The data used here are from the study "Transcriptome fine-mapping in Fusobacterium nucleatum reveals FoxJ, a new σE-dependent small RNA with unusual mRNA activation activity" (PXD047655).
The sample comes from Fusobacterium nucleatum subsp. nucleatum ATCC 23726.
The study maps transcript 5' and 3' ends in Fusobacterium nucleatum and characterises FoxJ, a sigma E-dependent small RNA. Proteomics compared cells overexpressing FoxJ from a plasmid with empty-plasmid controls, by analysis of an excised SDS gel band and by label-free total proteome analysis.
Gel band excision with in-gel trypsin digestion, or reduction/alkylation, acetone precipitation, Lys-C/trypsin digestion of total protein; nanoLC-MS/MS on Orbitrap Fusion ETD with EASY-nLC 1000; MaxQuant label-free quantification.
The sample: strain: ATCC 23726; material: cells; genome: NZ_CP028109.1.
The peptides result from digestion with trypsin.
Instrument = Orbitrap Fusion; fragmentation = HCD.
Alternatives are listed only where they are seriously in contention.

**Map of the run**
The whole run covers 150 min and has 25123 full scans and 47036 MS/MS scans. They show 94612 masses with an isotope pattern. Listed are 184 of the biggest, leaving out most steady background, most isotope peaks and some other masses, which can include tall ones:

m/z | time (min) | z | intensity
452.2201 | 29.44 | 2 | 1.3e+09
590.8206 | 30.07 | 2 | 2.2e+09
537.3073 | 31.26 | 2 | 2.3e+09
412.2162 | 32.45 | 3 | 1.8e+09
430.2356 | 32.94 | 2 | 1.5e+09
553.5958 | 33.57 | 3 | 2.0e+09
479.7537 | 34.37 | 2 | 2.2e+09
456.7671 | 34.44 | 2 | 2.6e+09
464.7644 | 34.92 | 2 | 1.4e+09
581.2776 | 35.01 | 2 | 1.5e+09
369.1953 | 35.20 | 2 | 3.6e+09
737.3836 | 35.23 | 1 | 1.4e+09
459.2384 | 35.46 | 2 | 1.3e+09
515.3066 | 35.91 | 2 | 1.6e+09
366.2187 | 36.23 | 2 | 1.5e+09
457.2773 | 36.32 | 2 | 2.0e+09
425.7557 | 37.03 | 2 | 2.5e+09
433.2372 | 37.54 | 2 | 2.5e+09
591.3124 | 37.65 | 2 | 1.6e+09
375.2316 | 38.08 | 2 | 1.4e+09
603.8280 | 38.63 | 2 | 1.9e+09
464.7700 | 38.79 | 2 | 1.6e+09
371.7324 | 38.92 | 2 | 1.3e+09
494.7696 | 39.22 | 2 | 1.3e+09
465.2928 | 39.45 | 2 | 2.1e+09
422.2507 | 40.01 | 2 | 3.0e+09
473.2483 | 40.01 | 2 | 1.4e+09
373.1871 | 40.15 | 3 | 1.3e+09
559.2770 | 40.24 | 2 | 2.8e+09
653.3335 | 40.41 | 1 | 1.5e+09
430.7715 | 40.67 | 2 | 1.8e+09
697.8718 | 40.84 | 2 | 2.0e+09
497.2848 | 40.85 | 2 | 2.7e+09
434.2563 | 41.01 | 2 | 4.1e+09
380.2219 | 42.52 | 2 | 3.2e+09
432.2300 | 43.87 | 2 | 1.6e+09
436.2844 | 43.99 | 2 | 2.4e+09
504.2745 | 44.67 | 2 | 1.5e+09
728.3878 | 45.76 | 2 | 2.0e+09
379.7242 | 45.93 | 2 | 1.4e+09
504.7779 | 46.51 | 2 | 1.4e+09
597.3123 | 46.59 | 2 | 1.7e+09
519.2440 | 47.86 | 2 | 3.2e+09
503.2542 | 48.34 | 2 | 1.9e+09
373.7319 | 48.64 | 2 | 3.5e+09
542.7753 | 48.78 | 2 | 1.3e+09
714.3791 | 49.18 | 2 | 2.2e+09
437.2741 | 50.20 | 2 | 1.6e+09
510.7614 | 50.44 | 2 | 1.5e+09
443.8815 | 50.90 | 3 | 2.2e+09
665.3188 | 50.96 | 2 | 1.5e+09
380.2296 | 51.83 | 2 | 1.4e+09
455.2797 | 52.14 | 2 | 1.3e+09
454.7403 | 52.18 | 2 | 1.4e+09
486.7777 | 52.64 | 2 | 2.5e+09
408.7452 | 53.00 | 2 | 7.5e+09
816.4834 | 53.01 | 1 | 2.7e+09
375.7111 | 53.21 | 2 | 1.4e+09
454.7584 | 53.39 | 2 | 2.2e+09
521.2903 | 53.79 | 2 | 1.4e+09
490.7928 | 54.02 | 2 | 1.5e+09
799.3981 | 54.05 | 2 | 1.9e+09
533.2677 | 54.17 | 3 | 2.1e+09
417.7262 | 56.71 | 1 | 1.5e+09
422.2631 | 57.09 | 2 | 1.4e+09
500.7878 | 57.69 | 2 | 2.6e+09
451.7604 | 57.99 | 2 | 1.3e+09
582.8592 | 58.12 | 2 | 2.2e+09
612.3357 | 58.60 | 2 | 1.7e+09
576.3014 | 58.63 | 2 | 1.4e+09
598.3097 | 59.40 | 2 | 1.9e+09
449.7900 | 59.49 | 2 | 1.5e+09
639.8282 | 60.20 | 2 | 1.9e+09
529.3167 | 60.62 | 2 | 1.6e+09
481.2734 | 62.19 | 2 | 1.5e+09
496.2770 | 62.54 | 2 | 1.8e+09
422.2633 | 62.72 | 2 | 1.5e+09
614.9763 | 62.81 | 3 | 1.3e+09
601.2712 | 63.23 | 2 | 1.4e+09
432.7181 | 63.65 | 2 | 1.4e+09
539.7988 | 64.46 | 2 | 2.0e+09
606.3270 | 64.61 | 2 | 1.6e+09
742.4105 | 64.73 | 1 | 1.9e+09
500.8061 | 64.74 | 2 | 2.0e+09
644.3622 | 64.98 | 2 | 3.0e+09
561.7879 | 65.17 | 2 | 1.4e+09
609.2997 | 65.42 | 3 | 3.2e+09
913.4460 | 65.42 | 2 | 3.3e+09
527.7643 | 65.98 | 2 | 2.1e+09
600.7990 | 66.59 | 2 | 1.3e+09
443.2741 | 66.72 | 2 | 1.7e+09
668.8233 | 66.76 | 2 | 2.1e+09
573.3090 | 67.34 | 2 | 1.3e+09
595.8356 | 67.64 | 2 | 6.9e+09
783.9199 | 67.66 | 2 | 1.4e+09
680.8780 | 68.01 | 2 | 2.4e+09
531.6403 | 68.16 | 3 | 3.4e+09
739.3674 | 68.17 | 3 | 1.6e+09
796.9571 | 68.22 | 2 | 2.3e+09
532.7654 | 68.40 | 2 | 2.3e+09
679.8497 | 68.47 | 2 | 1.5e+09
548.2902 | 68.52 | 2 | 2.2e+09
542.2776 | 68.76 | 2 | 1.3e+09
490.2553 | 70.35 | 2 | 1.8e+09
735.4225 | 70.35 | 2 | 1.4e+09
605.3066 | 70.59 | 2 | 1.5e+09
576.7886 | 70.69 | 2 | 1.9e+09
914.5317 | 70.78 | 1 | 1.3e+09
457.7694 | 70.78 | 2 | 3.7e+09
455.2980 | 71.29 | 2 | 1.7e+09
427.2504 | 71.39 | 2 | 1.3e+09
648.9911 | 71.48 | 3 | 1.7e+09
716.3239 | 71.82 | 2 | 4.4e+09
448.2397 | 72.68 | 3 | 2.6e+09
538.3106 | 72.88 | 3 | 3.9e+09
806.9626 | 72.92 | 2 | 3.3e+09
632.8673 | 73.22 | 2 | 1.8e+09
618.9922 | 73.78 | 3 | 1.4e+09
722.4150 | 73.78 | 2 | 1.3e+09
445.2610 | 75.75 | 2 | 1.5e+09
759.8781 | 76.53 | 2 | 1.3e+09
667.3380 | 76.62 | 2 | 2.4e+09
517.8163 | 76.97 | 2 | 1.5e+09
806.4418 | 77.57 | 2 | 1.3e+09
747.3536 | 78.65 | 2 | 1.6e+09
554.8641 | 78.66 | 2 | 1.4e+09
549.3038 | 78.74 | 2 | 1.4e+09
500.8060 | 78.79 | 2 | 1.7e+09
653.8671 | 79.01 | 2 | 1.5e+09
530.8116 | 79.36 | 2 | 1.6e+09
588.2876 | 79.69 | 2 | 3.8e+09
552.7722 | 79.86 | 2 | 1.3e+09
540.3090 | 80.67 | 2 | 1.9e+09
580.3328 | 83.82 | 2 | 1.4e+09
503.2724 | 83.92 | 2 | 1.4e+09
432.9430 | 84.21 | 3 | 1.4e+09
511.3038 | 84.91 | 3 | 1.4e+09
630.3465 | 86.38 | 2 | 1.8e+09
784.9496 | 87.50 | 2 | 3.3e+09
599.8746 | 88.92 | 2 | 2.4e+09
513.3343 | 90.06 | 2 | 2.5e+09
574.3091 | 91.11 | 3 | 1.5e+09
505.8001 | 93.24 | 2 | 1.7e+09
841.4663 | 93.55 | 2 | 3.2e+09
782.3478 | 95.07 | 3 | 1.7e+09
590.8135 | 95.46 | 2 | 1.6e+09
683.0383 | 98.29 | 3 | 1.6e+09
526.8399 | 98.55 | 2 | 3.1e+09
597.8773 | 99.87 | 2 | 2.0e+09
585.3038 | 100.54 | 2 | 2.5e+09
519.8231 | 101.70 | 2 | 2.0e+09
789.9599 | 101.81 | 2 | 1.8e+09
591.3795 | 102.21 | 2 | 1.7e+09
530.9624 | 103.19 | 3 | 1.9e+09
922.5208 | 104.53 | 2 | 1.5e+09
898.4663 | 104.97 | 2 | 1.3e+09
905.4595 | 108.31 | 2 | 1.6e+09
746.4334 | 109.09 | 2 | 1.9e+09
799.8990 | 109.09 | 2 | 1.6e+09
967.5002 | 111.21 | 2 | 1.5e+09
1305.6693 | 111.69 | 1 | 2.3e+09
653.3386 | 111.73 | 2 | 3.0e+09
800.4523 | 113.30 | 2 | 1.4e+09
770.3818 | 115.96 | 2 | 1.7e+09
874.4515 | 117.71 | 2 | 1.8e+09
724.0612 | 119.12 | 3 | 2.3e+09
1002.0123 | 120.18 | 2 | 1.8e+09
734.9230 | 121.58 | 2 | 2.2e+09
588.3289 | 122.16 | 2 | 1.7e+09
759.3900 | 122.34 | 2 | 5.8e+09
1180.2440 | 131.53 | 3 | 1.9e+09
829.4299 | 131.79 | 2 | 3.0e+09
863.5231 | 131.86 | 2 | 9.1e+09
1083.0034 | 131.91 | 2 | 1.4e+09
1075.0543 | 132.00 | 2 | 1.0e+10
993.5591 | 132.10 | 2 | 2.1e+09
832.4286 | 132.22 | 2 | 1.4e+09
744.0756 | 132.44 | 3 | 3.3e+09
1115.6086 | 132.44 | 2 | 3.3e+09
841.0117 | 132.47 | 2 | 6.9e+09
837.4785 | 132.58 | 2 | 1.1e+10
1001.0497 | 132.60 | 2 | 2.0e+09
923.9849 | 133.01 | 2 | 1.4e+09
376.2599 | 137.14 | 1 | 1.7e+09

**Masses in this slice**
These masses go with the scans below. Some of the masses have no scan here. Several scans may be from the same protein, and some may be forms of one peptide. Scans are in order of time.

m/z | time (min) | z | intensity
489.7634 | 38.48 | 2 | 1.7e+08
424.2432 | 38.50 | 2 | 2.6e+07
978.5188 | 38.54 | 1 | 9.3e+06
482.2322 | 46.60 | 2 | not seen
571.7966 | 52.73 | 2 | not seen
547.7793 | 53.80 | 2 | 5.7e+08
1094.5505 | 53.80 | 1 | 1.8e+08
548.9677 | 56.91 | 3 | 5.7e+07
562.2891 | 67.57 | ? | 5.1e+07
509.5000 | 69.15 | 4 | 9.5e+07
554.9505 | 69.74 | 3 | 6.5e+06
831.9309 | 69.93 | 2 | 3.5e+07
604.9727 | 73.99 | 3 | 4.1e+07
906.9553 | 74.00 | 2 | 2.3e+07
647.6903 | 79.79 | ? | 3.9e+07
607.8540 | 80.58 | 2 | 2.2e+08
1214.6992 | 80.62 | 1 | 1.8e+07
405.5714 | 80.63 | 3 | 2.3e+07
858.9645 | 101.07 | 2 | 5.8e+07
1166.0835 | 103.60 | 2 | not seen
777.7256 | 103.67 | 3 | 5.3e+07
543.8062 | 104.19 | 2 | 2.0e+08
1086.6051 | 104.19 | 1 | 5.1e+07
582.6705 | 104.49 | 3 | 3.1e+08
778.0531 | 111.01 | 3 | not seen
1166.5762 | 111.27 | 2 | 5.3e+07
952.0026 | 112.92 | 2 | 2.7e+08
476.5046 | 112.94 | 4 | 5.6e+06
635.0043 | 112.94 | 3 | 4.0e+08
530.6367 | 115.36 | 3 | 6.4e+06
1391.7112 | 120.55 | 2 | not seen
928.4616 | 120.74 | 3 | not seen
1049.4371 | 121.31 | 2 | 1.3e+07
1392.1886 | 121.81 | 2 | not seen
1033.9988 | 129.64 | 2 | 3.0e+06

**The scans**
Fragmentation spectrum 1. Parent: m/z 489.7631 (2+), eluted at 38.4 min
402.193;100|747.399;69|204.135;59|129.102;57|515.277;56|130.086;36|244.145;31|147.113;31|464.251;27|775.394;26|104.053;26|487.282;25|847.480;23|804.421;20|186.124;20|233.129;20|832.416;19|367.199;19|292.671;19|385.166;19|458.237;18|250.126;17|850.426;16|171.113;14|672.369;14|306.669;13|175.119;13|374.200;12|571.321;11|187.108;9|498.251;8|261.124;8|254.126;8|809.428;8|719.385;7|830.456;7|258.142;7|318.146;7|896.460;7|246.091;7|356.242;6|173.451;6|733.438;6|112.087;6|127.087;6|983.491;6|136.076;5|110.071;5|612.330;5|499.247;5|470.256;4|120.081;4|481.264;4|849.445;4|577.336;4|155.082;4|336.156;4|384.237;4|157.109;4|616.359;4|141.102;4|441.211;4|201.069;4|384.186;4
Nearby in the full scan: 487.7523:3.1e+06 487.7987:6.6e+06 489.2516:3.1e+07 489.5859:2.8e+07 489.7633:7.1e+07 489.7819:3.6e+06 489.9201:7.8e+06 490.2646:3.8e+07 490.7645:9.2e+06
Fragment assignments: 402.193 is b3 | 747.399 is a6 | 204.135 is y2 | 129.102 is y1-18 | 515.277 is b4 | 130.086 is y1-17 | 147.113 is y1 | 464.251 is y4 | 775.394 is b6 | 104.053 is M immonium | 487.282 is a4 | 847.480 is y7 | 804.421 is a7 | 186.124 is y2-18 | 233.129 is int(PY-28) | 832.416 is b7 | 367.199 is y3 | 385.166 is b3-17 | 306.669 is b5(2+) | 374.200 is a3 | 187.108 is y2-17 | 498.251 is b4-17 | 261.124 is int(PY) | 830.456 is y7-17 | 258.142 is b4(2+) | 318.146 is int(PYG) | 246.091 is b2 | 733.438 is y6 | 112.087 is R-17 immonium | 136.076 is Y immonium | 612.330 is b5 | 577.336 is y5 | 384.237 is int(NRI) | 384.186 is b3-18
Match: MNRIPYGK
Conf.: 0.99
From: UDP-4-keto-6-deoxy-N-acetylglucosamine 4-aminotransferase (pseC, D5RFF7)
Likely co-fragmented peptide: IGAGPSSSHTIGPER (3+), giving 171.113 is b2 | 175.119 is y1 | 458.237 is y4 | 571.321 is y5 | 672.369 is y6 | 809.428 is y7 | 896.460 is y8 | 983.491 is y9

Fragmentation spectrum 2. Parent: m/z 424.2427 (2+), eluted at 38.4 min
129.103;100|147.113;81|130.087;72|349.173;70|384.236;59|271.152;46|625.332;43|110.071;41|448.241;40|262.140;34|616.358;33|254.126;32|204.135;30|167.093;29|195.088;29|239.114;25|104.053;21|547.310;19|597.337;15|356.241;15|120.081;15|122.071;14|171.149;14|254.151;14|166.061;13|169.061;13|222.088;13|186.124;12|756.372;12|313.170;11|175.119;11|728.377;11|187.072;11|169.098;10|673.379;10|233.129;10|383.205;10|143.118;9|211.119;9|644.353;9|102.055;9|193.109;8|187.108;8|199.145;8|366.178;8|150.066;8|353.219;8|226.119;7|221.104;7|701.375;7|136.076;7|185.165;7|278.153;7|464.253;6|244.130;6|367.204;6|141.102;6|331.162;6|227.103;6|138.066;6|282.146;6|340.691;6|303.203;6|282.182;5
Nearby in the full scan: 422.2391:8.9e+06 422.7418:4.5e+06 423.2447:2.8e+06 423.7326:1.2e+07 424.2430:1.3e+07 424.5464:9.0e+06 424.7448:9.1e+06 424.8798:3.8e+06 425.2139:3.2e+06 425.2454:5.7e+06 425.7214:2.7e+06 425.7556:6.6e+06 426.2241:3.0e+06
Relative to scan 1, this peptide measures about 131.04 Da lighter. Shared peaks include scan 1's y1, y2 and y4. Moved by the same mass: that scan's b3 to 271.152 (b2 here), b4 to 384.236 (b3 here), b6 to 644.353 (b5 here), b7 to 701.375 (b6 here).
Fragment assignments: 129.103 is y1-18 | 147.113 is y1 | 130.087 is y1-17 | 384.236 is b3 | 271.152 is b2 | 616.358 is a5 | 254.126 is b2-17 | 204.135 is y2 | 356.241 is a3 | 186.124 is y2-18 | 673.379 is a6 | 644.353 is b5 | 187.108 is y2-17 | 701.375 is b6 | 136.076 is Y immonium | 464.253 is y4
Match: NRIPYGK
Conf.: 0.99
From: UDP-4-keto-6-deoxy-N-acetylglucosamine 4-aminotransferase (pseC, D5RFF7)

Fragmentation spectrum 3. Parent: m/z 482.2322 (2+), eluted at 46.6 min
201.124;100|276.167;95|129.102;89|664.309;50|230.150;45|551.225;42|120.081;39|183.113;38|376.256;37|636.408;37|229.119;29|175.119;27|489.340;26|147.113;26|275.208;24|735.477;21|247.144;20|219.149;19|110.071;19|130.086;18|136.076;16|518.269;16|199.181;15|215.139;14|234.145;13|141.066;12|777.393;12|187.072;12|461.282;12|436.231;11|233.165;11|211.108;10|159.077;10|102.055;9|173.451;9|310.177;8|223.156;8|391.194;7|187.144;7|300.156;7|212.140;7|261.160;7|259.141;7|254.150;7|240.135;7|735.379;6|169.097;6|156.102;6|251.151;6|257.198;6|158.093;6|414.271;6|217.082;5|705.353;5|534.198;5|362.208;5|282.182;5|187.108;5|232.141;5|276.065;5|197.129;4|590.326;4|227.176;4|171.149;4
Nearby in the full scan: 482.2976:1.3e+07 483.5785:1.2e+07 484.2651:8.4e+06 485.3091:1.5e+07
Fragment assignments: 276.167 is y2 | 664.309 is y5 | 551.225 is y4 | 175.119 is y1 | 777.393 is y6 | 187.072 is b2 | 159.077 is a2 | 391.194 is y3 | 300.156 is b3 | 259.141 is y2-17 | 158.093 is y1-17 | 534.198 is y4-17
Match: ADILC[Carbamidomethyl]DTR
Conf.: 0.99
From: DHHA1 domain protein (HMPREF0397_1870, D5RF85)

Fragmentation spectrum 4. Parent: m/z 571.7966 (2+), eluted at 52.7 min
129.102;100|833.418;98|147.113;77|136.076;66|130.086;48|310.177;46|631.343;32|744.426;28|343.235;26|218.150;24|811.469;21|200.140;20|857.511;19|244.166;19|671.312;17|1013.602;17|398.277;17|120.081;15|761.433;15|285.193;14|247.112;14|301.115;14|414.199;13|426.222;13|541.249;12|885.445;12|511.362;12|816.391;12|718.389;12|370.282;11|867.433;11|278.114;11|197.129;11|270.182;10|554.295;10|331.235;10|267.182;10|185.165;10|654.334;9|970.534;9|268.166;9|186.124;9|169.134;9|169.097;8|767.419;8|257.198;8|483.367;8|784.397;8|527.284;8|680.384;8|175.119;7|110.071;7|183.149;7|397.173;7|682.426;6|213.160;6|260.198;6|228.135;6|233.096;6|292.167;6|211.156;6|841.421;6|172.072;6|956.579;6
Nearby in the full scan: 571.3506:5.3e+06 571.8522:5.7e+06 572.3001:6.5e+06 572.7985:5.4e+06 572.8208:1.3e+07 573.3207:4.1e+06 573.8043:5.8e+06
Fragment assignments: 129.102 is y1-18 | 833.418 is b7 | 147.113 is y1 | 136.076 is Y immonium | 130.086 is y1-17 | 310.177 is y2 | 120.081 is F immonium | 816.391 is b7-17 | 718.389 is b6 | 554.295 is b5-17 | 292.167 is y2-18
Match: RVISDFDYK
Conf.: 0.90
From: DHHA1 domain protein (HMPREF0397_1870, D5RF85)
Likely co-fragmented peptide: KGVLIGNELAK (2+), giving 186.124 is b2 | 218.150 is y2 | 285.193 is b3 | 331.235 is y3 | 398.277 is b4 | 511.362 is b5 | 631.343 is y6 | 682.426 is b7 | 744.426 is y7 | 811.469 is b8 | 857.511 is y8 | 956.579 is y9 | 1013.602 is y10

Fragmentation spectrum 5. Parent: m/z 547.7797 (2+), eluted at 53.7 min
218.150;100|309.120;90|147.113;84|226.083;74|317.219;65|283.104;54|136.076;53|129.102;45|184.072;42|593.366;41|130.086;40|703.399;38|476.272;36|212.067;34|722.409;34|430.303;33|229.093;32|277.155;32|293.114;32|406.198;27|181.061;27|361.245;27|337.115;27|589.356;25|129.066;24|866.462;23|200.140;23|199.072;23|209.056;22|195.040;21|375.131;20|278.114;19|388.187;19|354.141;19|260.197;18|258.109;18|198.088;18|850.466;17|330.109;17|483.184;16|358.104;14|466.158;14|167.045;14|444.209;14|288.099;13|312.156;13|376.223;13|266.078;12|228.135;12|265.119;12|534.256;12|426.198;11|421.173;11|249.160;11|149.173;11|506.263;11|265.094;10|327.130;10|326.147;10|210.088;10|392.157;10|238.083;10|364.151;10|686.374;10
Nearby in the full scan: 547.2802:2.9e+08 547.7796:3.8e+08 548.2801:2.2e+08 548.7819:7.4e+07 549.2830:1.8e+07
Fragment assignments: 147.113 is y1 | 136.076 is Y immonium | 129.102 is y1-18 | 130.086 is y1-17 | 703.399 is y6 | 476.272 is y4 | 212.067 is b2-17 | 229.093 is b2 | 361.245 is y3 | 589.356 is y5 | 866.462 is y7 | 375.131 is b3-17 | 260.197 is y2 | 444.209 is int(NIDT) | 392.157 is b3 | 686.374 is y6-17
Match: NNYNIDTIK
Conf.: 0.99
From: UDP-4-keto-6-deoxy-N-acetylglucosamine 4-aminotransferase (pseC, D5RFF7)
Likely co-fragmented peptide: ENGAEYLVAK (2+), giving 218.150 is y2 | 317.219 is y3 | 430.303 is y4 | 593.366 is y5 | 722.409 is y6 | 850.466 is y8

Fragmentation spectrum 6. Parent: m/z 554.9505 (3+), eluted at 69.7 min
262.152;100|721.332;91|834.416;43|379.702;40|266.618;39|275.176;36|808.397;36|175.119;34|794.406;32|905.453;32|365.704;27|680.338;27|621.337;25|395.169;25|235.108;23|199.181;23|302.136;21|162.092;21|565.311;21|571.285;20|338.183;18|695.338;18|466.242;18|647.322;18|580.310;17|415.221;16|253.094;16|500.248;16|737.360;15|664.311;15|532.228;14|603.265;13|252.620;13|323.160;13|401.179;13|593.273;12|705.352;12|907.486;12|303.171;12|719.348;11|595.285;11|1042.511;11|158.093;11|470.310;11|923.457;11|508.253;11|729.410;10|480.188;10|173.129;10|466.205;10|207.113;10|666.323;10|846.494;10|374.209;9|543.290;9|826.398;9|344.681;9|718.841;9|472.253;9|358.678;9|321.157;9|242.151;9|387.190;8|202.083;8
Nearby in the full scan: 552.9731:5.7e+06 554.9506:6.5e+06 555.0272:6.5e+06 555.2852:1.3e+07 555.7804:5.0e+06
Fragment assignments: 262.152 is y2 | 721.332 is y7 | 834.416 is y8 | 379.702 is b7(2+) | 175.119 is y1 | 905.453 is y9 | 621.337 is b6 | 395.169 is int(HDAA) | 199.181 is a2 | 415.221 is b8(2+) | 664.311 is y6 | 593.273 is y5 | 719.348 is y14(2+) M+1 | 1042.511 is y10 | 158.093 is y1-17 | 480.188 is y4 | 718.841 is y14(2+) | 242.151 is int(AIG)
Match: ILHDAAHAIGAICDSR
Conf.: 0.99
From: UDP-4-keto-6-deoxy-N-acetylglucosamine 4-aminotransferase (pseC, D5RFF7)

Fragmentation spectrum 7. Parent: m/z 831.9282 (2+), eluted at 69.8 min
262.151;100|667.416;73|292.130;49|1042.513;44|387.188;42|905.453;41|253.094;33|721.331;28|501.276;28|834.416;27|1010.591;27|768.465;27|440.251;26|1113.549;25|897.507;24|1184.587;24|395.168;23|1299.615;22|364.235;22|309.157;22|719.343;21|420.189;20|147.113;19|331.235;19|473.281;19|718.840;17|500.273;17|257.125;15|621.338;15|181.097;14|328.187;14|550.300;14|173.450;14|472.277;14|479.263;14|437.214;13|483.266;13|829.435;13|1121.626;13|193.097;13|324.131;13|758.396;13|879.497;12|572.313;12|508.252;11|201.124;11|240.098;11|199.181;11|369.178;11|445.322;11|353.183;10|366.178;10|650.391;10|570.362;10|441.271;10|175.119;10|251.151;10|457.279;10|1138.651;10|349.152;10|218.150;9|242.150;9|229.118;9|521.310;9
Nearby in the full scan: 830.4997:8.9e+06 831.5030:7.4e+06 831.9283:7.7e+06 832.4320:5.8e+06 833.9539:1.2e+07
The same neutral mass as scan 6, at another charge and at about the same time. Shared peaks include that scan's b6, y1, y2, y7, y8, y9, y10 and y14(2+).
Fragment assignments: 262.151 is y2 | 1042.513 is y10 | 905.453 is y9 | 721.331 is y7 | 834.416 is y8 | 1113.549 is y11 | 1184.587 is y12 | 395.168 is int(HDAA) | 1299.615 is y13 | 364.235 is b3 | 719.343 is y14(2+) M+1 | 718.840 is y14(2+) | 500.273 is b10(2+) | 621.338 is b6 | 550.300 is b5 | 479.263 is b4 | 437.214 is int(LHDA) | 829.435 is b8 | 324.131 is int(HDA) | 758.396 is b7 | 199.181 is a2 | 366.178 is int(LHD) | 175.119 is y1 | 242.150 is int(AIG)
Match: ILHDAAHAIGAICDSR
Conf.: 0.99
From: UDP-4-keto-6-deoxy-N-acetylglucosamine 4-aminotransferase (pseC, D5RFF7)

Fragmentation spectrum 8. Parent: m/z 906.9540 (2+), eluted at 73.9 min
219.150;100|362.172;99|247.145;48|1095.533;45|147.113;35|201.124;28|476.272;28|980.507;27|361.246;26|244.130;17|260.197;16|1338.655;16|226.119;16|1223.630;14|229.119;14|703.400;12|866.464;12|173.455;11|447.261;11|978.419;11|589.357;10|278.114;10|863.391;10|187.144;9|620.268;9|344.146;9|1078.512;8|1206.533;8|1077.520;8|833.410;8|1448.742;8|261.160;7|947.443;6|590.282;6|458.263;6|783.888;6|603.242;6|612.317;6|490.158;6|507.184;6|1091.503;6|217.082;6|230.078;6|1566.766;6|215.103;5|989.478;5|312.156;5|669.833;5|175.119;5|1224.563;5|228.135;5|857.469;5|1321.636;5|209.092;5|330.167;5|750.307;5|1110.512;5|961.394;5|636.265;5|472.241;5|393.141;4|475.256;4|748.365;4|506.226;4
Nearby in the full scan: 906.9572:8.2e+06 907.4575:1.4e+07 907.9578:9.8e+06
Compared with scan 5, this peptide measures about 718.35 Da heavier. Shared peaks include scan 5's y1, y2, y3, y4, y5, y6 and y7. Shifted by that mass: that scan's b2 to 947.443 (b8 here), b3 to 1110.512 (b9 here).
Fragment assignments: 219.150 is a2 | 362.172 is b3 | 247.145 is b2 | 1095.533 is y9 | 147.113 is y1 | 201.124 is int(DI-28) | 476.272 is y4 | 980.507 is y8 | 361.246 is y3 | 244.130 is int(DK) | 260.197 is y2 | 1338.655 is y11 | 1223.630 is y10 | 229.119 is int(DI) | 703.400 is y6 | 866.464 is y7 | 447.261 is a4 | 589.357 is y5 | 278.114 is int(NY) | 344.146 is int(DID) | 1078.512 is y9-17 | 1077.520 is y9-18 | 833.410 is b7 | 947.443 is b8 | 590.282 is b5 | 458.263 is y4-18 | 783.888 is y13(2+) | 612.317 is y10(2+) | 507.184 is int(N[Deamidated]NYN) | 217.082 is int(DT) | 230.078 is int(N[Deamidated]N) | 1566.766 is y13 | 215.103 is int(VD) | 312.156 is int(IDT-18) | 669.833 is y11(2+) | 1224.563 is b10 | 228.135 is int(NI) | 1321.636 is y11-17 | 330.167 is int(IDT) | 1110.512 is b9 | 472.241 is int(DIDK) | 393.141 is int(N[Deamidated]NY) | 475.256 is b4 | 506.226 is int(YNID)
Match: FVDIDKN[Deamidated]NYNIDTIK
Conf.: 0.98
From: UDP-4-keto-6-deoxy-N-acetylglucosamine 4-aminotransferase (pseC, D5RFF7)

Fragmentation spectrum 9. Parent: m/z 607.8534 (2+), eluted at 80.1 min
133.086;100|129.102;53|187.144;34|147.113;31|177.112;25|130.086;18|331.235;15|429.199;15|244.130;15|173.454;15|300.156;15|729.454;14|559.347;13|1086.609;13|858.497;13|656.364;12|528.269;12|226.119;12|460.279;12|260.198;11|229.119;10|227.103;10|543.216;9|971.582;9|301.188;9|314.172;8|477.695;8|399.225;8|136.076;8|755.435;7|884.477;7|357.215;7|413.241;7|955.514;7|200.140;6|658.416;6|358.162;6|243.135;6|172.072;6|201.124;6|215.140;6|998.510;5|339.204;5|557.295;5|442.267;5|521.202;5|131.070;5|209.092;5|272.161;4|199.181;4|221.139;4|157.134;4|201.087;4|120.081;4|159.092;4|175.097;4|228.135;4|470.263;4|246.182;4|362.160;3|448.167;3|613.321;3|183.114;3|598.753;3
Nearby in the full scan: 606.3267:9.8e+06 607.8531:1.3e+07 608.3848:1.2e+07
Fragment assignments: 129.102 is y1-18 | 147.113 is y1 | 130.086 is y1-17 | 331.235 is y3 | 429.199 is int(DIEA) | 244.130 is b2 | 300.156 is int(EAV) | 729.454 is y7 | 559.347 is y5 | 1086.609 is y10 | 858.497 is y8 | 656.364 is b6 | 226.119 is b2-18 | 460.279 is y4 | 260.198 is y2 | 227.103 is b2-17 | 971.582 is y9 | 314.172 is int(IEA) | 399.225 is int(EAVV) | 755.435 is b7 | 884.477 is b8 | 357.215 is b3 | 413.241 is int(IEAV) | 955.514 is b9 | 658.416 is y6 | 358.162 is int(DIE) | 339.204 is b3-18 | 557.295 is b5 | 442.267 is y4-18
Match: KDIEAVVEALK
Conf.: 0.99
From: UDP-4-keto-6-deoxy-N-acetylglucosamine 4-aminotransferase (pseC, D5RFF7)

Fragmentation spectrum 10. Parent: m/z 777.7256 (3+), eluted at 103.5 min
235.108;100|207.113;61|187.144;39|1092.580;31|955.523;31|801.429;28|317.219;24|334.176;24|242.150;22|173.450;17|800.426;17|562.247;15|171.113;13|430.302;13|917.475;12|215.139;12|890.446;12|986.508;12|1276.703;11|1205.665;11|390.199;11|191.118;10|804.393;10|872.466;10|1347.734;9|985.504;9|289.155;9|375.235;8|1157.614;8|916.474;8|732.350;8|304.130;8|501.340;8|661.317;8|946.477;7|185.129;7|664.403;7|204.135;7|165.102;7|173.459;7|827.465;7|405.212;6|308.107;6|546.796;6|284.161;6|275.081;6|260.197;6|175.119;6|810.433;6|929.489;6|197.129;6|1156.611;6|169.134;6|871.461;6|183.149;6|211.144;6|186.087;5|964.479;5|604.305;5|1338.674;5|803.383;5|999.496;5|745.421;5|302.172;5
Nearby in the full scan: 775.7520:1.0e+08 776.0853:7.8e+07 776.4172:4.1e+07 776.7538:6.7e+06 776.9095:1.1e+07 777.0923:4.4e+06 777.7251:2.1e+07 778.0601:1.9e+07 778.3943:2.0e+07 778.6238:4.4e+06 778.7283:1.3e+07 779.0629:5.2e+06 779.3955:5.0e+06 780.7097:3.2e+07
Fragment assignments: 235.108 is b2 | 207.113 is a2 | 1092.580 is y10 | 955.523 is y9 | 801.429 is y16-18(2+) | 317.219 is y3 | 334.176 is b3 | 242.150 is int(AVA) | 171.113 is int(AV) | 430.302 is y4 | 890.446 is y17(2+) | 1276.703 is y12 | 1205.665 is y11 | 1347.734 is y13 | 501.340 is y5 | 185.129 is int(AL) | 664.403 is y6 | 827.465 is y7 | 405.212 is b4 | 308.107 is int(FC[Carbamidomethyl]) | 546.796 is y10(2+) | 275.081 is int(C[Carbamidomethyl]N) | 260.197 is y2 | 810.433 is y16(2+) | 999.496 is y19(2+)
Match: YAVAFC[Carbamidomethyl]NGTAALHGAYYALGLK
Conf.: 0.99
From: UDP-4-keto-6-deoxy-N-acetylglucosamine 4-aminotransferase (pseC, D5RFF7)

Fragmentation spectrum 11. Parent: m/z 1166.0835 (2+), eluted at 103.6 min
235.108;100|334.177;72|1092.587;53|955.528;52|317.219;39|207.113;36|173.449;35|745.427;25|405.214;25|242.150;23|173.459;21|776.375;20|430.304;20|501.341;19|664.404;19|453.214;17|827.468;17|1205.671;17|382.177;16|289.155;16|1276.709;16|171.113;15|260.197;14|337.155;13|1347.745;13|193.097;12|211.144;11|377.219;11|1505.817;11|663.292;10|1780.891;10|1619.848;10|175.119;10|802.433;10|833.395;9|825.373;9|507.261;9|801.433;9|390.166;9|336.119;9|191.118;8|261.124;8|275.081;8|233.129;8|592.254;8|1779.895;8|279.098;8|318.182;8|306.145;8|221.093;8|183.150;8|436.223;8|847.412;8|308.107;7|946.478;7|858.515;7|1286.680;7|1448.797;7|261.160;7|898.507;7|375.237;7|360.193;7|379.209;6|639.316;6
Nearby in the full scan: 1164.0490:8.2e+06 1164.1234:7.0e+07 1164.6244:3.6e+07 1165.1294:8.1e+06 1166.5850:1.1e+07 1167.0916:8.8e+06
The same neutral mass as scan 10, in a different charge state and at about the same time. The peaks in common include scan 10's y5, y6, y7, y9, y10, y11, y12 and y13.
Fragment assignments: 235.108 is b2 | 334.177 is b3 | 1092.587 is y10 | 955.528 is y9 | 317.219 is y3 | 207.113 is a2 | 405.214 is b4 | 242.150 is int(AVA) | 430.304 is y4 | 501.341 is y5 | 664.404 is y6 | 827.468 is y7 | 1205.671 is y11 | 1276.709 is y12 | 171.113 is int(AV) | 260.197 is y2 | 1347.745 is y13 | 377.219 is a4 | 1505.817 is y15 | 1780.891 is y17 M+1 | 1619.848 is y16 | 801.433 is y16-18(2+) | 275.081 is int(C[Carbamidomethyl]N) | 1779.895 is y17 | 318.182 is int(VAF) | 308.107 is int(FC[Carbamidomethyl]) | 1448.797 is y14 | 898.507 is y8 | 379.209 is int(ALHG)
Match: YAVAFC[Carbamidomethyl]NGTAALHGAYYALGLK
Conf.: 0.99
From: UDP-4-keto-6-deoxy-N-acetylglucosamine 4-aminotransferase (pseC, D5RFF7)

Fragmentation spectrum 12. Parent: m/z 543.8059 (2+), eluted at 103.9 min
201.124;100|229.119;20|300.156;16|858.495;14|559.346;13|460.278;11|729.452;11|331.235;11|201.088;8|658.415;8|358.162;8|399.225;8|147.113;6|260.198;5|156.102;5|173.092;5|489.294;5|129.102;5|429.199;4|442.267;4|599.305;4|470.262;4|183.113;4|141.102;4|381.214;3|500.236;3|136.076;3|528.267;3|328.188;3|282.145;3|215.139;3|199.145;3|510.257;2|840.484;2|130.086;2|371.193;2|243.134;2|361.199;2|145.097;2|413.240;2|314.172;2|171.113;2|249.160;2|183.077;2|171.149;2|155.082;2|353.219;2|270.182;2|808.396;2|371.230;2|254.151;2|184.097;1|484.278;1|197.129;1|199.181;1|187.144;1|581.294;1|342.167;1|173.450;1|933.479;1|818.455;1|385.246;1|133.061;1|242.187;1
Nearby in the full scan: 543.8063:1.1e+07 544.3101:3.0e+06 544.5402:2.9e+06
Against scan 9, the neutral mass is about 128.10 Da lighter. Shared peaks include scan 9's y1, y2, y3, y4, y5, y6, y7 and y8. Moved by the same mass: scan 9's b3 to 229.119 (b2 here), b5 to 429.199 (b4 here), b6 to 528.267 (b5 here).
Fragment assignments: 201.124 is a2 | 229.119 is b2 | 300.156 is int(EAV) | 858.495 is y8 | 559.346 is y5 | 460.278 is y4 | 729.452 is y7 | 331.235 is y3 | 201.088 is int(EA) | 658.415 is y6 | 358.162 is b3 | 399.225 is int(EAVV) | 147.113 is y1 | 260.198 is y2 | 173.092 is int(EA-28) | 129.102 is y1-18 | 429.199 is b4 | 442.267 is y4-18 | 528.267 is b5 | 328.188 is int(VVE) | 282.145 is int(EAV-18) | 215.139 is int(IE-28) | 199.145 is int(VV) | 510.257 is b5-18 | 840.484 is y8-18 | 130.086 is y1-17 | 243.134 is int(IE) | 413.240 is int(IEAV) | 314.172 is int(IEA) | 171.113 is int(AV) | 183.077 is int(EA-18) | 171.149 is int(VV-28) | 270.182 is int(AVV) | 242.187 is y2-18
Match: DIEAVVEALK
Conf.: 0.99
From: UDP-4-keto-6-deoxy-N-acetylglucosamine 4-aminotransferase (pseC, D5RFF7)

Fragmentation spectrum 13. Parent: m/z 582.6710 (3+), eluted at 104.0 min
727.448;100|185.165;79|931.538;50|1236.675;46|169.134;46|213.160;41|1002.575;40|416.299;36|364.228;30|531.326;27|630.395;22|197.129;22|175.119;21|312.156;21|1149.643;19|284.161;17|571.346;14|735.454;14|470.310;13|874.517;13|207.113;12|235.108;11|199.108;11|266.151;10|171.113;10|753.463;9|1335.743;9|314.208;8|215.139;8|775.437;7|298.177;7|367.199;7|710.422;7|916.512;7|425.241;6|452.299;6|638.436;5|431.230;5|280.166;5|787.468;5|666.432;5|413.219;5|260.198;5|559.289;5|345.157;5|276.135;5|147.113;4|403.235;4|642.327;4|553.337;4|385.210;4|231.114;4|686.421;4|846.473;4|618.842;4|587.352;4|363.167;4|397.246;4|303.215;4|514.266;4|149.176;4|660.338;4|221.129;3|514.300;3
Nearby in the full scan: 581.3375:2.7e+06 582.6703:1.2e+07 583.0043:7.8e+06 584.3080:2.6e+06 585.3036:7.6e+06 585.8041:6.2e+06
Fragment assignments: 727.448 is y6 | 185.165 is a2 | 931.538 is y8 | 1236.675 is y11 | 169.134 is int(PV-28) | 213.160 is b2 | 1002.575 is y9 | 416.299 is y3 | 364.228 is y6(2+) | 531.326 is y4 | 630.395 is y5 | 197.129 is int(PV) | 175.119 is y1 | 312.156 is int(PVD) | 1149.643 is y10 | 284.161 is int(PVS) | 874.517 is y7 | 207.113 is int(SF-28) | 235.108 is int(SF) | 199.108 is int(TP) | 266.151 is int(PVS-18) | 171.113 is int(TP-28) | 1335.743 is y12 | 314.208 is b3 | 215.139 is int(IT) | 298.177 is int(TPV) | 710.422 is y6-17 | 425.241 is int(PVDL) | 431.230 is int(PVSF) | 280.166 is int(TPV-18) | 559.289 is int(PVSFAG) | 276.135 is int(FAG) | 553.337 is int(PVDLK) | 385.210 is int(TPVS) | 618.842 is y11(2+) | 363.167 is int(SFAG) | 303.215 is y2 | 514.300 is y4-17
Match: VITPVSFAGFPVDLKR
Conf.: 0.99
From: UDP-4-keto-6-deoxy-N-acetylglucosamine 4-aminotransferase (pseC, D5RFF7)

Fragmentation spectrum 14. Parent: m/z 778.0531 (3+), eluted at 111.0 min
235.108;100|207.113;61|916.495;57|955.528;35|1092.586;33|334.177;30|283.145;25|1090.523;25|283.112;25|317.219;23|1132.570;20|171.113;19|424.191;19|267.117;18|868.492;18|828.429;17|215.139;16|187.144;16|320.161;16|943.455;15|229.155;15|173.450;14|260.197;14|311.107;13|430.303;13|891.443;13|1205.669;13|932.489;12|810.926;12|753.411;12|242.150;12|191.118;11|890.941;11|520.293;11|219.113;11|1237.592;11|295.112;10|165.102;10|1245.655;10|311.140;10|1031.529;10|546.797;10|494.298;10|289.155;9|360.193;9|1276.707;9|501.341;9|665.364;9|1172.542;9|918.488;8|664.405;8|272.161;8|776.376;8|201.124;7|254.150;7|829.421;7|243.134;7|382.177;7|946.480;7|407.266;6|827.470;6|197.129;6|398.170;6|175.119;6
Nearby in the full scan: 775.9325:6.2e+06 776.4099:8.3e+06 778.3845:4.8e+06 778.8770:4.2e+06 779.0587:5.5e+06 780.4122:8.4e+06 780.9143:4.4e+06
Relative to scan 10, the neutral mass is about 0.98 Da heavier. Recurring here: that scan's y5, y6, y7, y9, y10, y10(2+), y11 and y12. Moved by the same mass, divided by the ion's charge: scan 10's y16(2+) to 810.926, y17(2+) to 890.941.
Fragment assignments: 235.108 is b2 | 207.113 is a2 | 955.528 is y9 | 1092.586 is y10 | 334.177 is b3 | 317.219 is y3 | 260.197 is y2 | 430.303 is y4 | 891.443 is y17(2+) M+1 | 1205.669 is y11 | 810.926 is y16(2+) | 753.411 is y15(2+) | 242.150 is int(AVA) | 890.941 is y17(2+) | 546.797 is y10(2+) | 1276.707 is y12 | 501.341 is y5 | 664.405 is y6 | 827.470 is y7 | 398.170 is int(AYY)
Match: YAVAFC[Carbamidomethyl]N[Deamidated]GTAALHGAYYALGLK
Conf.: 0.98
From: UDP-4-keto-6-deoxy-N-acetylglucosamine 4-aminotransferase (pseC, D5RFF7)

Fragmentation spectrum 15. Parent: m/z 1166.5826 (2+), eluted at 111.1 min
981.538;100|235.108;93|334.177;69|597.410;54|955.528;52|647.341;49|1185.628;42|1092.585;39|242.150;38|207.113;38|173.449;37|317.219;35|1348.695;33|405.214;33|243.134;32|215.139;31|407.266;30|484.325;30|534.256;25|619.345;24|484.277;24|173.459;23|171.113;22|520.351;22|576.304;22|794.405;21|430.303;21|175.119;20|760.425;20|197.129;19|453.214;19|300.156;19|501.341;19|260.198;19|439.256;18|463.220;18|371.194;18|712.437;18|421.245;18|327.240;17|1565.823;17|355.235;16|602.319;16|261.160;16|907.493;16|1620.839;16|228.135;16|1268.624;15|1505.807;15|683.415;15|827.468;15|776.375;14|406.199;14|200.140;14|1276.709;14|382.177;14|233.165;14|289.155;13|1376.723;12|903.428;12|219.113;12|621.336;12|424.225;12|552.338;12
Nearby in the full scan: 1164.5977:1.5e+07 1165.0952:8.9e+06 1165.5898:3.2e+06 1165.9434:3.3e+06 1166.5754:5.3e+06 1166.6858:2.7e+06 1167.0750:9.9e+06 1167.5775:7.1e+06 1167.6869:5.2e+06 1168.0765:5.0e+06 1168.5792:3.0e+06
The same neutral mass as scan 14, in a different charge state and at about the same time. Shared peaks include scan 14's y2, y3, y4, y5, y7, y9, y10 and y12.
Fragment assignments: 235.108 is b2 | 334.177 is b3 | 955.528 is y9 | 1092.585 is y10 | 242.150 is int(AVA) | 207.113 is a2 | 317.219 is y3 | 405.214 is b4 | 430.303 is y4 | 501.341 is y5 | 260.198 is y2 | 355.235 is int(ALGL) | 1620.839 is y16 | 1505.807 is y15 | 827.468 is y7 | 1276.709 is y12
Match: YAVAFC[Carbamidomethyl]N[Deamidated]GTAALHGAYYALGLK
Conf.: 0.85
Runners-up: YAVAFC[Carbamidomethyl]NGTAALHGAYYALGLK via the M+1 peak, probability 0.10
From: UDP-4-keto-6-deoxy-N-acetylglucosamine 4-aminotransferase (pseC, D5RFF7)

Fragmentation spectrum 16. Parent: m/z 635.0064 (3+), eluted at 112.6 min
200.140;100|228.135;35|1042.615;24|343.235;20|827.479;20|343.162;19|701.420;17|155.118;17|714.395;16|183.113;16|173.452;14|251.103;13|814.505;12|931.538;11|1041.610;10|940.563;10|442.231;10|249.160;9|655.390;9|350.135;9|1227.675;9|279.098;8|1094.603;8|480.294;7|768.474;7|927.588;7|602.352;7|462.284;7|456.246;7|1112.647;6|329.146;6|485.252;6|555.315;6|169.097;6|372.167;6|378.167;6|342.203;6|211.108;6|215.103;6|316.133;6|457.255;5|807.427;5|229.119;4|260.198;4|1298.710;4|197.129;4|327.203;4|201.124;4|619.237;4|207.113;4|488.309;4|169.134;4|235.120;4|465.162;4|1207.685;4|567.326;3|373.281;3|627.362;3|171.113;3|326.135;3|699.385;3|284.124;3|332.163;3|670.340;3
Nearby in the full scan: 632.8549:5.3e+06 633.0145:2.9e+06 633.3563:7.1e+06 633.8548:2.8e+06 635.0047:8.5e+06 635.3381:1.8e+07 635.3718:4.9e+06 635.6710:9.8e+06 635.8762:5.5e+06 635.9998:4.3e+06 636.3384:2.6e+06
Fragment assignments: 200.140 is a2 | 228.135 is b2 | 343.235 is y3 | 827.479 is y7 | 714.395 is y6 | 183.113 is int(LS-18) | 251.103 is int(DY-28) | 1041.610 is y9 | 940.563 is y8 | 442.231 is b4 | 350.135 is int(DYA) | 1227.675 is y11 | 279.098 is int(DY) | 480.294 is y4 | 462.284 is y4-18 | 1112.647 is y10 | 485.252 is int(LSFH) | 372.167 is int(SFH) | 378.167 is int(VDY) | 211.108 is b2-17 | 215.103 is int(VD) | 1298.710 is y12 | 197.129 is int(PV) | 327.203 is b3 | 201.124 is int(LS) | 169.134 is int(PV-28) | 235.120 is int(HP) | 465.162 is int(DYAD) | 627.362 is y5
Match: NIVDYADATILSFHPVK
Conf.: 0.99
From: UDP-4-keto-6-deoxy-N-acetylglucosamine 4-aminotransferase (pseC, D5RFF7)
Likely co-fragmented peptide: NLDLIVNDLIK (2+), giving 260.198 is y2 | 343.162 is b3 | 373.281 is y3 | 456.246 is b4 | 488.309 is y4 | 602.352 is y5 | 701.420 is y6 | 814.505 is y7 | 927.588 is y8 | 1042.615 is y9

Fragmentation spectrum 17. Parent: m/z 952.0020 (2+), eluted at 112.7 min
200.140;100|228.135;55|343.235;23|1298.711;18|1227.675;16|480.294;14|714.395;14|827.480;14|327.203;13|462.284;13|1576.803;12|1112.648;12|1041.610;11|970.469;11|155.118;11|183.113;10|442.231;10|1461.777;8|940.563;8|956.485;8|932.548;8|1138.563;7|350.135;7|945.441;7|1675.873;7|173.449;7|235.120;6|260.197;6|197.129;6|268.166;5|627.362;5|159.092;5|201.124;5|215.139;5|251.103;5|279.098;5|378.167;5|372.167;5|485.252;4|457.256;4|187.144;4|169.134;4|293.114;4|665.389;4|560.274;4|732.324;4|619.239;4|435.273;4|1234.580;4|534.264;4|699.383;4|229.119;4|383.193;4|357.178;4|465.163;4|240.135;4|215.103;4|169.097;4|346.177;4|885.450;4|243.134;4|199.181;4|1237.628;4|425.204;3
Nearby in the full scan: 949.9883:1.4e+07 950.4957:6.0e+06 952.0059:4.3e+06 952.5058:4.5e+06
The same neutral mass as scan 16, in a different charge state and at about the same time. Recurring here: scan 16's y5, y6, y7, y8, y9, y10, y11 and y12.
Fragment assignments: 200.140 is a2 | 228.135 is b2 | 343.235 is y3 | 1298.711 is y12 | 1227.675 is y11 | 480.294 is y4 | 714.395 is y6 | 827.480 is y7 | 327.203 is b3 | 462.284 is y4-18 | 1576.803 is y14 | 1112.648 is y10 | 1041.610 is y9 | 183.113 is int(LS-18) | 442.231 is b4 | 1461.777 is y13 | 940.563 is y8 | 350.135 is int(DYA) | 945.441 is b9-18 | 1675.873 is y15 | 235.120 is int(HP) | 197.129 is int(PV) | 627.362 is y5 | 201.124 is int(LS) | 215.139 is int(TI) | 251.103 is int(DY-28) | 279.098 is int(DY) | 378.167 is int(VDY) | 372.167 is int(SFH) | 485.252 is int(LSFH) | 187.144 is int(TI-28) | 169.134 is int(PV-28) | 465.163 is int(DYAD) | 215.103 is int(VD) | 425.204 is b4-17
Match: NIVDYADATILSFHPVK
Conf.: 0.99
From: UDP-4-keto-6-deoxy-N-acetylglucosamine 4-aminotransferase (pseC, D5RFF7)

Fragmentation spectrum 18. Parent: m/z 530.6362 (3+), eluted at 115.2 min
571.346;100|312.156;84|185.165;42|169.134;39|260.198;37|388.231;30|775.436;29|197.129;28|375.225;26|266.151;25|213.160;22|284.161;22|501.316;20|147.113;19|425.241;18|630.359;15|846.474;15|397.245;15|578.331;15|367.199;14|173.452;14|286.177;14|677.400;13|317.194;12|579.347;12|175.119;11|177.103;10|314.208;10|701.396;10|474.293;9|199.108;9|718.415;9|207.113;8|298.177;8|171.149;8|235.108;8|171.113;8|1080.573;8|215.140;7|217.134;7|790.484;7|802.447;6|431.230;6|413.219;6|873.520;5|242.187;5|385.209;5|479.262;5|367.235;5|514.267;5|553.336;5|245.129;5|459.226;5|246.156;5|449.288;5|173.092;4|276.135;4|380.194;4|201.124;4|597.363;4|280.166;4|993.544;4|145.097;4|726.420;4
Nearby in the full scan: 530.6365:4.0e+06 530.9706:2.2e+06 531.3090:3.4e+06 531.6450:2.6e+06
Against scan 13, this peptide measures about 156.10 Da lighter. Recurring here: scan 13's b2 and b3. Shifted by that mass: that scan's y2 to 147.113 (y1 here), y3 to 260.198 (y2 here), y4 to 375.225 (y3 here), y5 to 474.293 (y4 here), y6 to 571.346 (y5 here).
Fragment assignments: 571.346 is y5 | 312.156 is int(PVD) | 185.165 is a2 | 169.134 is int(PV-28) | 260.198 is y2 | 775.436 is y7 | 197.129 is int(PV) | 375.225 is y3 | 266.151 is int(PVS-18) | 213.160 is b2 | 284.161 is int(PVS) | 147.113 is y1 | 425.241 is int(PVDL) | 846.474 is y8 | 286.177 is y5(2+) | 579.347 is b6-18 | 314.208 is b3 | 474.293 is y4 | 199.108 is int(TP) | 718.415 is y6 | 207.113 is int(SF-28) | 298.177 is int(TPV) | 235.108 is int(SF) | 171.113 is int(TP-28) | 1080.573 is y10 | 215.140 is int(IT) | 217.134 is int(FP-28) | 431.230 is int(PVSF) | 242.187 is y2-18 | 385.209 is int(TPVS) | 553.336 is y5-18 | 245.129 is int(FP) | 459.226 is int(FPVD) | 276.135 is int(FAG) | 597.363 is b6 | 280.166 is int(TPV-18) | 993.544 is y9 | 726.420 is b7-18
Match: VITPVSFAGFPVDLK
Conf.: 0.99
From: UDP-4-keto-6-deoxy-N-acetylglucosamine 4-aminotransferase (pseC, D5RFF7)
Likely co-fragmented peptide: VVLHEVLTAELAAAR (3+), giving 175.119 is y1 | 246.156 is y2 | 317.194 is y3 | 388.231 is y4 | 449.288 is b4 | 501.316 is y5 | 578.331 is b5 | 630.359 is y6 | 677.400 is b6 | 701.396 is y7 | 790.484 is b7 | 802.447 is y8

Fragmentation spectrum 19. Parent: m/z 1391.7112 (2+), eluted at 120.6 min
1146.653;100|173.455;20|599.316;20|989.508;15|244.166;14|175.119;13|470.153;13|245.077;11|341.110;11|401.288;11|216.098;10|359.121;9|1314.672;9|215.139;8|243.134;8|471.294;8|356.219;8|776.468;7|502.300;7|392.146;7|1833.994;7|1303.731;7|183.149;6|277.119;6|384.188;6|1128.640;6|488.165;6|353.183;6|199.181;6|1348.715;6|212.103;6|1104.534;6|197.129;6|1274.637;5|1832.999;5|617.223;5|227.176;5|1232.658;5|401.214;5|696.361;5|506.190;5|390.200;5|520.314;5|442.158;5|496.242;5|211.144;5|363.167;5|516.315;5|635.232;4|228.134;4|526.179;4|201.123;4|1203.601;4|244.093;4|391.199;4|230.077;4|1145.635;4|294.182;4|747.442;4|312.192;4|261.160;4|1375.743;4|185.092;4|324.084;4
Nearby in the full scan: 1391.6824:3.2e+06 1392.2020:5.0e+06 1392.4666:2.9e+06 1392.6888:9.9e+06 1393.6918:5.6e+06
Fragment assignments: 244.166 is y2 | 470.153 is b4-18 | 341.110 is b3-18 | 216.098 is a2 | 359.121 is b3 | 471.294 is y5 | 1833.994 is y19 M+1 | 488.165 is b4 | 1832.999 is y19 | 617.223 is b5-18 | 1232.658 is y13 | 635.232 is b5 | 244.093 is b2 | 1145.635 is y12 | 747.442 is y7
Match: ENDEFITTPITFAASGNGGLYLGGIPK
Conf.: 0.90
From: UDP-4-keto-6-deoxy-N-acetylglucosamine 4-aminotransferase (pseC, D5RFF7)

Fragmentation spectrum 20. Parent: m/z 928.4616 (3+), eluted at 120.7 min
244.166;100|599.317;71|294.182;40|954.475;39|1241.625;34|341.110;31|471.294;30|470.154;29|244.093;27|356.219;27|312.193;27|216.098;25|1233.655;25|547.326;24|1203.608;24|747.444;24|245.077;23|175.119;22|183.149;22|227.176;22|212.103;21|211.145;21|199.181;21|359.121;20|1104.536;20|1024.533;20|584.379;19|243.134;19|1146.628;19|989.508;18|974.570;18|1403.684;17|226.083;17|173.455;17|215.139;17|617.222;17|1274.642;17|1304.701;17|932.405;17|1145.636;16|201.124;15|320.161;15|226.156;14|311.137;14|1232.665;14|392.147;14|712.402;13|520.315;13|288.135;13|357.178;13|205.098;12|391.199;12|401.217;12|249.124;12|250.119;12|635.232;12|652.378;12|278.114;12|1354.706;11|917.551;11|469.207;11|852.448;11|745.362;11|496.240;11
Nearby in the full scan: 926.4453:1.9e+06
Against scan 19, this peptide measures about 0.96 Da heavier. The peaks in common include that scan's b2, b3, b5, y2, y5 and y7.
Fragment assignments: 244.166 is y2 | 294.182 is int(TPI-18) | 341.110 is b3-18 | 471.294 is y5 | 470.154 is b4-18 | 244.093 is b2 | 312.193 is int(TPI) | 216.098 is a2 | 1233.655 is y13 | 747.444 is y7 | 359.121 is b3 | 584.379 is y6 | 1146.628 is y12 | 974.570 is y10 | 226.083 is b2-18 | 617.222 is b5-18 | 1304.701 is y14 | 932.405 is b8-18 | 320.161 is int(TFA) | 226.156 is y2-18 | 392.147 is int(DEF) | 391.199 is int(TFAA) | 635.232 is b5 | 917.551 is y9
Match: ENDEFITTPITFAASGN[Deamidated]GGLYLGGIPK
Conf.: 0.75
From: UDP-4-keto-6-deoxy-N-acetylglucosamine 4-aminotransferase (pseC, D5RFF7), if the peptide is right

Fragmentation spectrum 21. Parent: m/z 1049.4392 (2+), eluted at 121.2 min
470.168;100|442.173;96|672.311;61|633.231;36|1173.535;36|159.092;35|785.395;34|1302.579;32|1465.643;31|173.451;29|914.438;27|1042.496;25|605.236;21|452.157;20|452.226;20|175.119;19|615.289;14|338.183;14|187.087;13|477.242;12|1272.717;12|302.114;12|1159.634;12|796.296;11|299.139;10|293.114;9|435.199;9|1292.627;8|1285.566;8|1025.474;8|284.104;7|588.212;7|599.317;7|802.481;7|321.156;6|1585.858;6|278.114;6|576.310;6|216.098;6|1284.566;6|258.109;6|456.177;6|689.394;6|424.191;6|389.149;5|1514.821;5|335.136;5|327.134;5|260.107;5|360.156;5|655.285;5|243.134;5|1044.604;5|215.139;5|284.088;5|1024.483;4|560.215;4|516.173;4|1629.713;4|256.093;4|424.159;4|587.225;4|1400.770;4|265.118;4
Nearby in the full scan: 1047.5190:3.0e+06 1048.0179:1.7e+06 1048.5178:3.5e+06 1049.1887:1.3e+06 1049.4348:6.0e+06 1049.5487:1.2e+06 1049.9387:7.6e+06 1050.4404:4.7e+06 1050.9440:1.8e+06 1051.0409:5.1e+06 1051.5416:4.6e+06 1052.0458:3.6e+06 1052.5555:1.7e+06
Fragment assignments: 470.168 is b4 | 442.173 is a4 | 672.311 is y5 | 633.231 is b5 | 1173.535 is y9 | 159.092 is W immonium | 785.395 is y6 | 1302.579 is y10 | 1465.643 is y11 | 914.438 is y7 | 1042.496 is y8 | 605.236 is a5 | 452.157 is b4-18 | 452.226 is y3 | 175.119 is y1 | 615.289 is y4 | 338.183 is y2 | 302.114 is int(DW) | 796.296 is b6 | 299.139 is int(YY-28) | 293.114 is int(YE) | 435.199 is y3-17 | 1285.566 is y10-18 M+1 | 1025.474 is y8-17 | 321.156 is y2-17 | 278.114 is int(YN) | 1284.566 is y10-18 | 258.109 is int(QE) | 456.177 is int(YYE) | 389.149 is int(EMQ) | 335.136 is int(GYN) | 327.134 is int(YY) | 260.107 is int(MQ) | 655.285 is y5-17 | 243.134 is int(EL) | 215.139 is int(EL-28) | 284.088 is b3 | 1024.483 is y8-18 | 256.093 is a3 | 265.118 is int(YE-28)
Match: [Gln->pyro-Glu]-QGDWYYEMQELGYNYR
Conf.: 0.99
From: UDP-4-keto-6-deoxy-N-acetylglucosamine 4-aminotransferase (pseC, D5RFF7)

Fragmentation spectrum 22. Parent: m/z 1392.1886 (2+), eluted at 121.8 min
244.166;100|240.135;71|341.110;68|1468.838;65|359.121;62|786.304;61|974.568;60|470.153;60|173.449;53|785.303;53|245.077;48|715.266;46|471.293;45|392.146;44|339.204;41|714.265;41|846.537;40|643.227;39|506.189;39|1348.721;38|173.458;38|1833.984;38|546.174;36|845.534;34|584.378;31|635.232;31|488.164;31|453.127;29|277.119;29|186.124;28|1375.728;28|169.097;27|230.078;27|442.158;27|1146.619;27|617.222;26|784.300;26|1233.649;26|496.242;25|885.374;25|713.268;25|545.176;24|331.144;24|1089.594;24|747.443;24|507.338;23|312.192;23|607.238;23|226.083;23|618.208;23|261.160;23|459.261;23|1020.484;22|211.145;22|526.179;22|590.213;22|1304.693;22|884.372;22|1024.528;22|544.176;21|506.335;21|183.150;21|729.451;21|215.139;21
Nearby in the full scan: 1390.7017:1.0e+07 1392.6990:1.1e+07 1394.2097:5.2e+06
Compared with scan 19, the neutral mass is about 0.95 Da heavier. The peaks in common include scan 19's b3, b4, b5, y2, y5 and y7. Shifted by that mass: that scan's y19 to 1833.984.
Fragment assignments: 244.166 is y2 | 341.110 is b3-18 | 359.121 is b3 | 974.568 is y10 | 470.153 is b4-18 | 471.293 is y5 | 392.146 is int(DEF) | 506.189 is int(NDEF) | 1833.984 is y19 | 584.378 is y6 | 635.232 is b5 | 488.164 is b4 | 1375.728 is y15 | 230.078 is int(GN[Deamidated]G) | 1146.619 is y12 | 617.222 is b5-18 | 1233.649 is y13 | 1089.594 is y11 | 747.443 is y7 | 312.192 is int(TPI) | 607.238 is a5 | 226.083 is b2-18 | 618.208 is b5-17 | 459.261 is int(PITF) | 1304.693 is y14
Match: ENDEFITTPITFAASGN[Deamidated]GGLYLGGIPK
Conf.: 0.99
From: UDP-4-keto-6-deoxy-N-acetylglucosamine 4-aminotransferase (pseC, D5RFF7)

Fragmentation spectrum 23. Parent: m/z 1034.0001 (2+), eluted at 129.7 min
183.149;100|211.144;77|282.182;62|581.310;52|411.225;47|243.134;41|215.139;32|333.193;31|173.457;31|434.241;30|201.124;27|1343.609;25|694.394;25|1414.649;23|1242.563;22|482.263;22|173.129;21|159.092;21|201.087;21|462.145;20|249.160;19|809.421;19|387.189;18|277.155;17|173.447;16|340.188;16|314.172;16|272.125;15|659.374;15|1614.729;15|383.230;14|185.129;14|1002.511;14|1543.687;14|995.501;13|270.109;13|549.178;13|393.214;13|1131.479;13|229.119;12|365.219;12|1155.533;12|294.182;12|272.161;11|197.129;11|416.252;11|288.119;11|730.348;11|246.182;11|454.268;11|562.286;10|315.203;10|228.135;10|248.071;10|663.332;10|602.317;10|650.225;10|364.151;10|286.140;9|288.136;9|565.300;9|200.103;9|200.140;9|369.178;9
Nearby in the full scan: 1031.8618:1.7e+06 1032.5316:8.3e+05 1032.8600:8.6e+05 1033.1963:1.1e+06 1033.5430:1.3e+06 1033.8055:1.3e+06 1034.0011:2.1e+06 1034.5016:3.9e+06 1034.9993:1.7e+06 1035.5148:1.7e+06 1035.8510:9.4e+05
Fragment assignments: 282.182 is int(PLA) | 581.310 is y4 | 411.225 is int(EPLA) | 243.134 is b2 | 215.139 is a2 | 333.193 is y2 | 434.241 is y3 | 1343.609 is y10 | 694.394 is y5 | 1414.649 is y11 | 1242.563 is y9 | 482.263 is int(PLAEA) | 159.092 is W immonium | 462.145 is int(C[Carbamidomethyl]WD) | 809.421 is y6 | 340.188 is b3 | 314.172 is int(LAE) | 272.125 is int(AEA) | 1614.729 is y13 | 1543.687 is y12 | 995.501 is y7 | 549.178 is int(SC[Carbamidomethyl]WD) | 1155.533 is y8
Match: LEPLAEATSC[Carbamidomethyl]WDIFTWK
Conf.: 0.99
From: DHHA1 domain protein (HMPREF0397_1870, D5RF85)

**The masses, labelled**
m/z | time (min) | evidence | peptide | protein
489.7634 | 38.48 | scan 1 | MNRIPYGK | pseC
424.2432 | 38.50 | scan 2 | NRIPYGK | pseC
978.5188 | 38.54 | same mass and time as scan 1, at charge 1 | MNRIPYGK | pseC
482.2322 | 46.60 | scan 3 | ADILC[Carbamidomethyl]DTR | DHHA1 domain protein (D5RF85)
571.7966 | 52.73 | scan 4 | RVISDFDYK | DHHA1 domain protein (D5RF85)
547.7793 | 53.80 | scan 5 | NNYNIDTIK | pseC
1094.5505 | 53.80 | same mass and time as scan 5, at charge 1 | NNYNIDTIK | pseC
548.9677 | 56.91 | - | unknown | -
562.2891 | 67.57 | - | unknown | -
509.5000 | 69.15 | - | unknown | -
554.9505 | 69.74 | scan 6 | ILHDAAHAIGAICDSR | pseC
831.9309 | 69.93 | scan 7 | ILHDAAHAIGAICDSR | pseC
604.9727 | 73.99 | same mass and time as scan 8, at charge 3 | FVDIDKN[Deamidated]NYNIDTIK | pseC
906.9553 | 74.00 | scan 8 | FVDIDKN[Deamidated]NYNIDTIK | pseC
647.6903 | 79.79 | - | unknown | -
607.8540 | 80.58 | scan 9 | KDIEAVVEALK | pseC
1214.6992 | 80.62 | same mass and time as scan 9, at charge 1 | KDIEAVVEALK | pseC
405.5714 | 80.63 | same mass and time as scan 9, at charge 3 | KDIEAVVEALK | pseC
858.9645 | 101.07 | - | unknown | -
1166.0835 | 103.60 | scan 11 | YAVAFC[Carbamidomethyl]NGTAALHGAYYALGLK | pseC
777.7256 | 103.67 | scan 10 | YAVAFC[Carbamidomethyl]NGTAALHGAYYALGLK | pseC
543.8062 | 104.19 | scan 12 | DIEAVVEALK | pseC
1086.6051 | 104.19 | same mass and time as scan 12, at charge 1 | DIEAVVEALK | pseC
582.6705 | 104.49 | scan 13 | VITPVSFAGFPVDLKR | pseC
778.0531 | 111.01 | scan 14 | YAVAFC[Carbamidomethyl]N[Deamidated]GTAALHGAYYALGLK | pseC
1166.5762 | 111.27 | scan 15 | YAVAFC[Carbamidomethyl]N[Deamidated]GTAALHGAYYALGLK | pseC
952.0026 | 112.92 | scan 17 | NIVDYADATILSFHPVK | pseC
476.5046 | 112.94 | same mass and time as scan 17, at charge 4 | NIVDYADATILSFHPVK | pseC
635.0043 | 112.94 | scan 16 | NIVDYADATILSFHPVK | pseC
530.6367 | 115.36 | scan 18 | VITPVSFAGFPVDLK | pseC
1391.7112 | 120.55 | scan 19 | ENDEFITTPITFAASGNGGLYLGGIPK | pseC
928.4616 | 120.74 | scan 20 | ENDEFITTPITFAASGN[Deamidated]GGLYLGGIPK (uncertain) | pseC, if the peptide is right
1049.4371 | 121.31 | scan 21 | [Gln->pyro-Glu]-QGDWYYEMQELGYNYR | pseC
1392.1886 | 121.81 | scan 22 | ENDEFITTPITFAASGN[Deamidated]GGLYLGGIPK | pseC
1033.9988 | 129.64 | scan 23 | LEPLAEATSC[Carbamidomethyl]WDIFTWK | DHHA1 domain protein (D5RF85)

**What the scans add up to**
- Scans 1, 2, 5, 6, 7, 8, 9, 10, 11, 12, 13, 14, 15, 16, 17, 18, 19, 21 and 22: 13 peptides of UDP-4-keto-6-deoxy-N-acetylglucosamine 4-aminotransferase (pseC, D5RFF7). These scans cover residues 1-8, 14-24, 49-112, 123-138, 152-184 and 224-239 of its 400 residues. Scan 20 may belong here too.
- Scans 3, 4 and 23: 3 peptides of DHHA1 domain protein (HMPREF0397_1870, D5RF85). These scans cover residues 2-9, 161-177 and 248-256 of its 358 residues.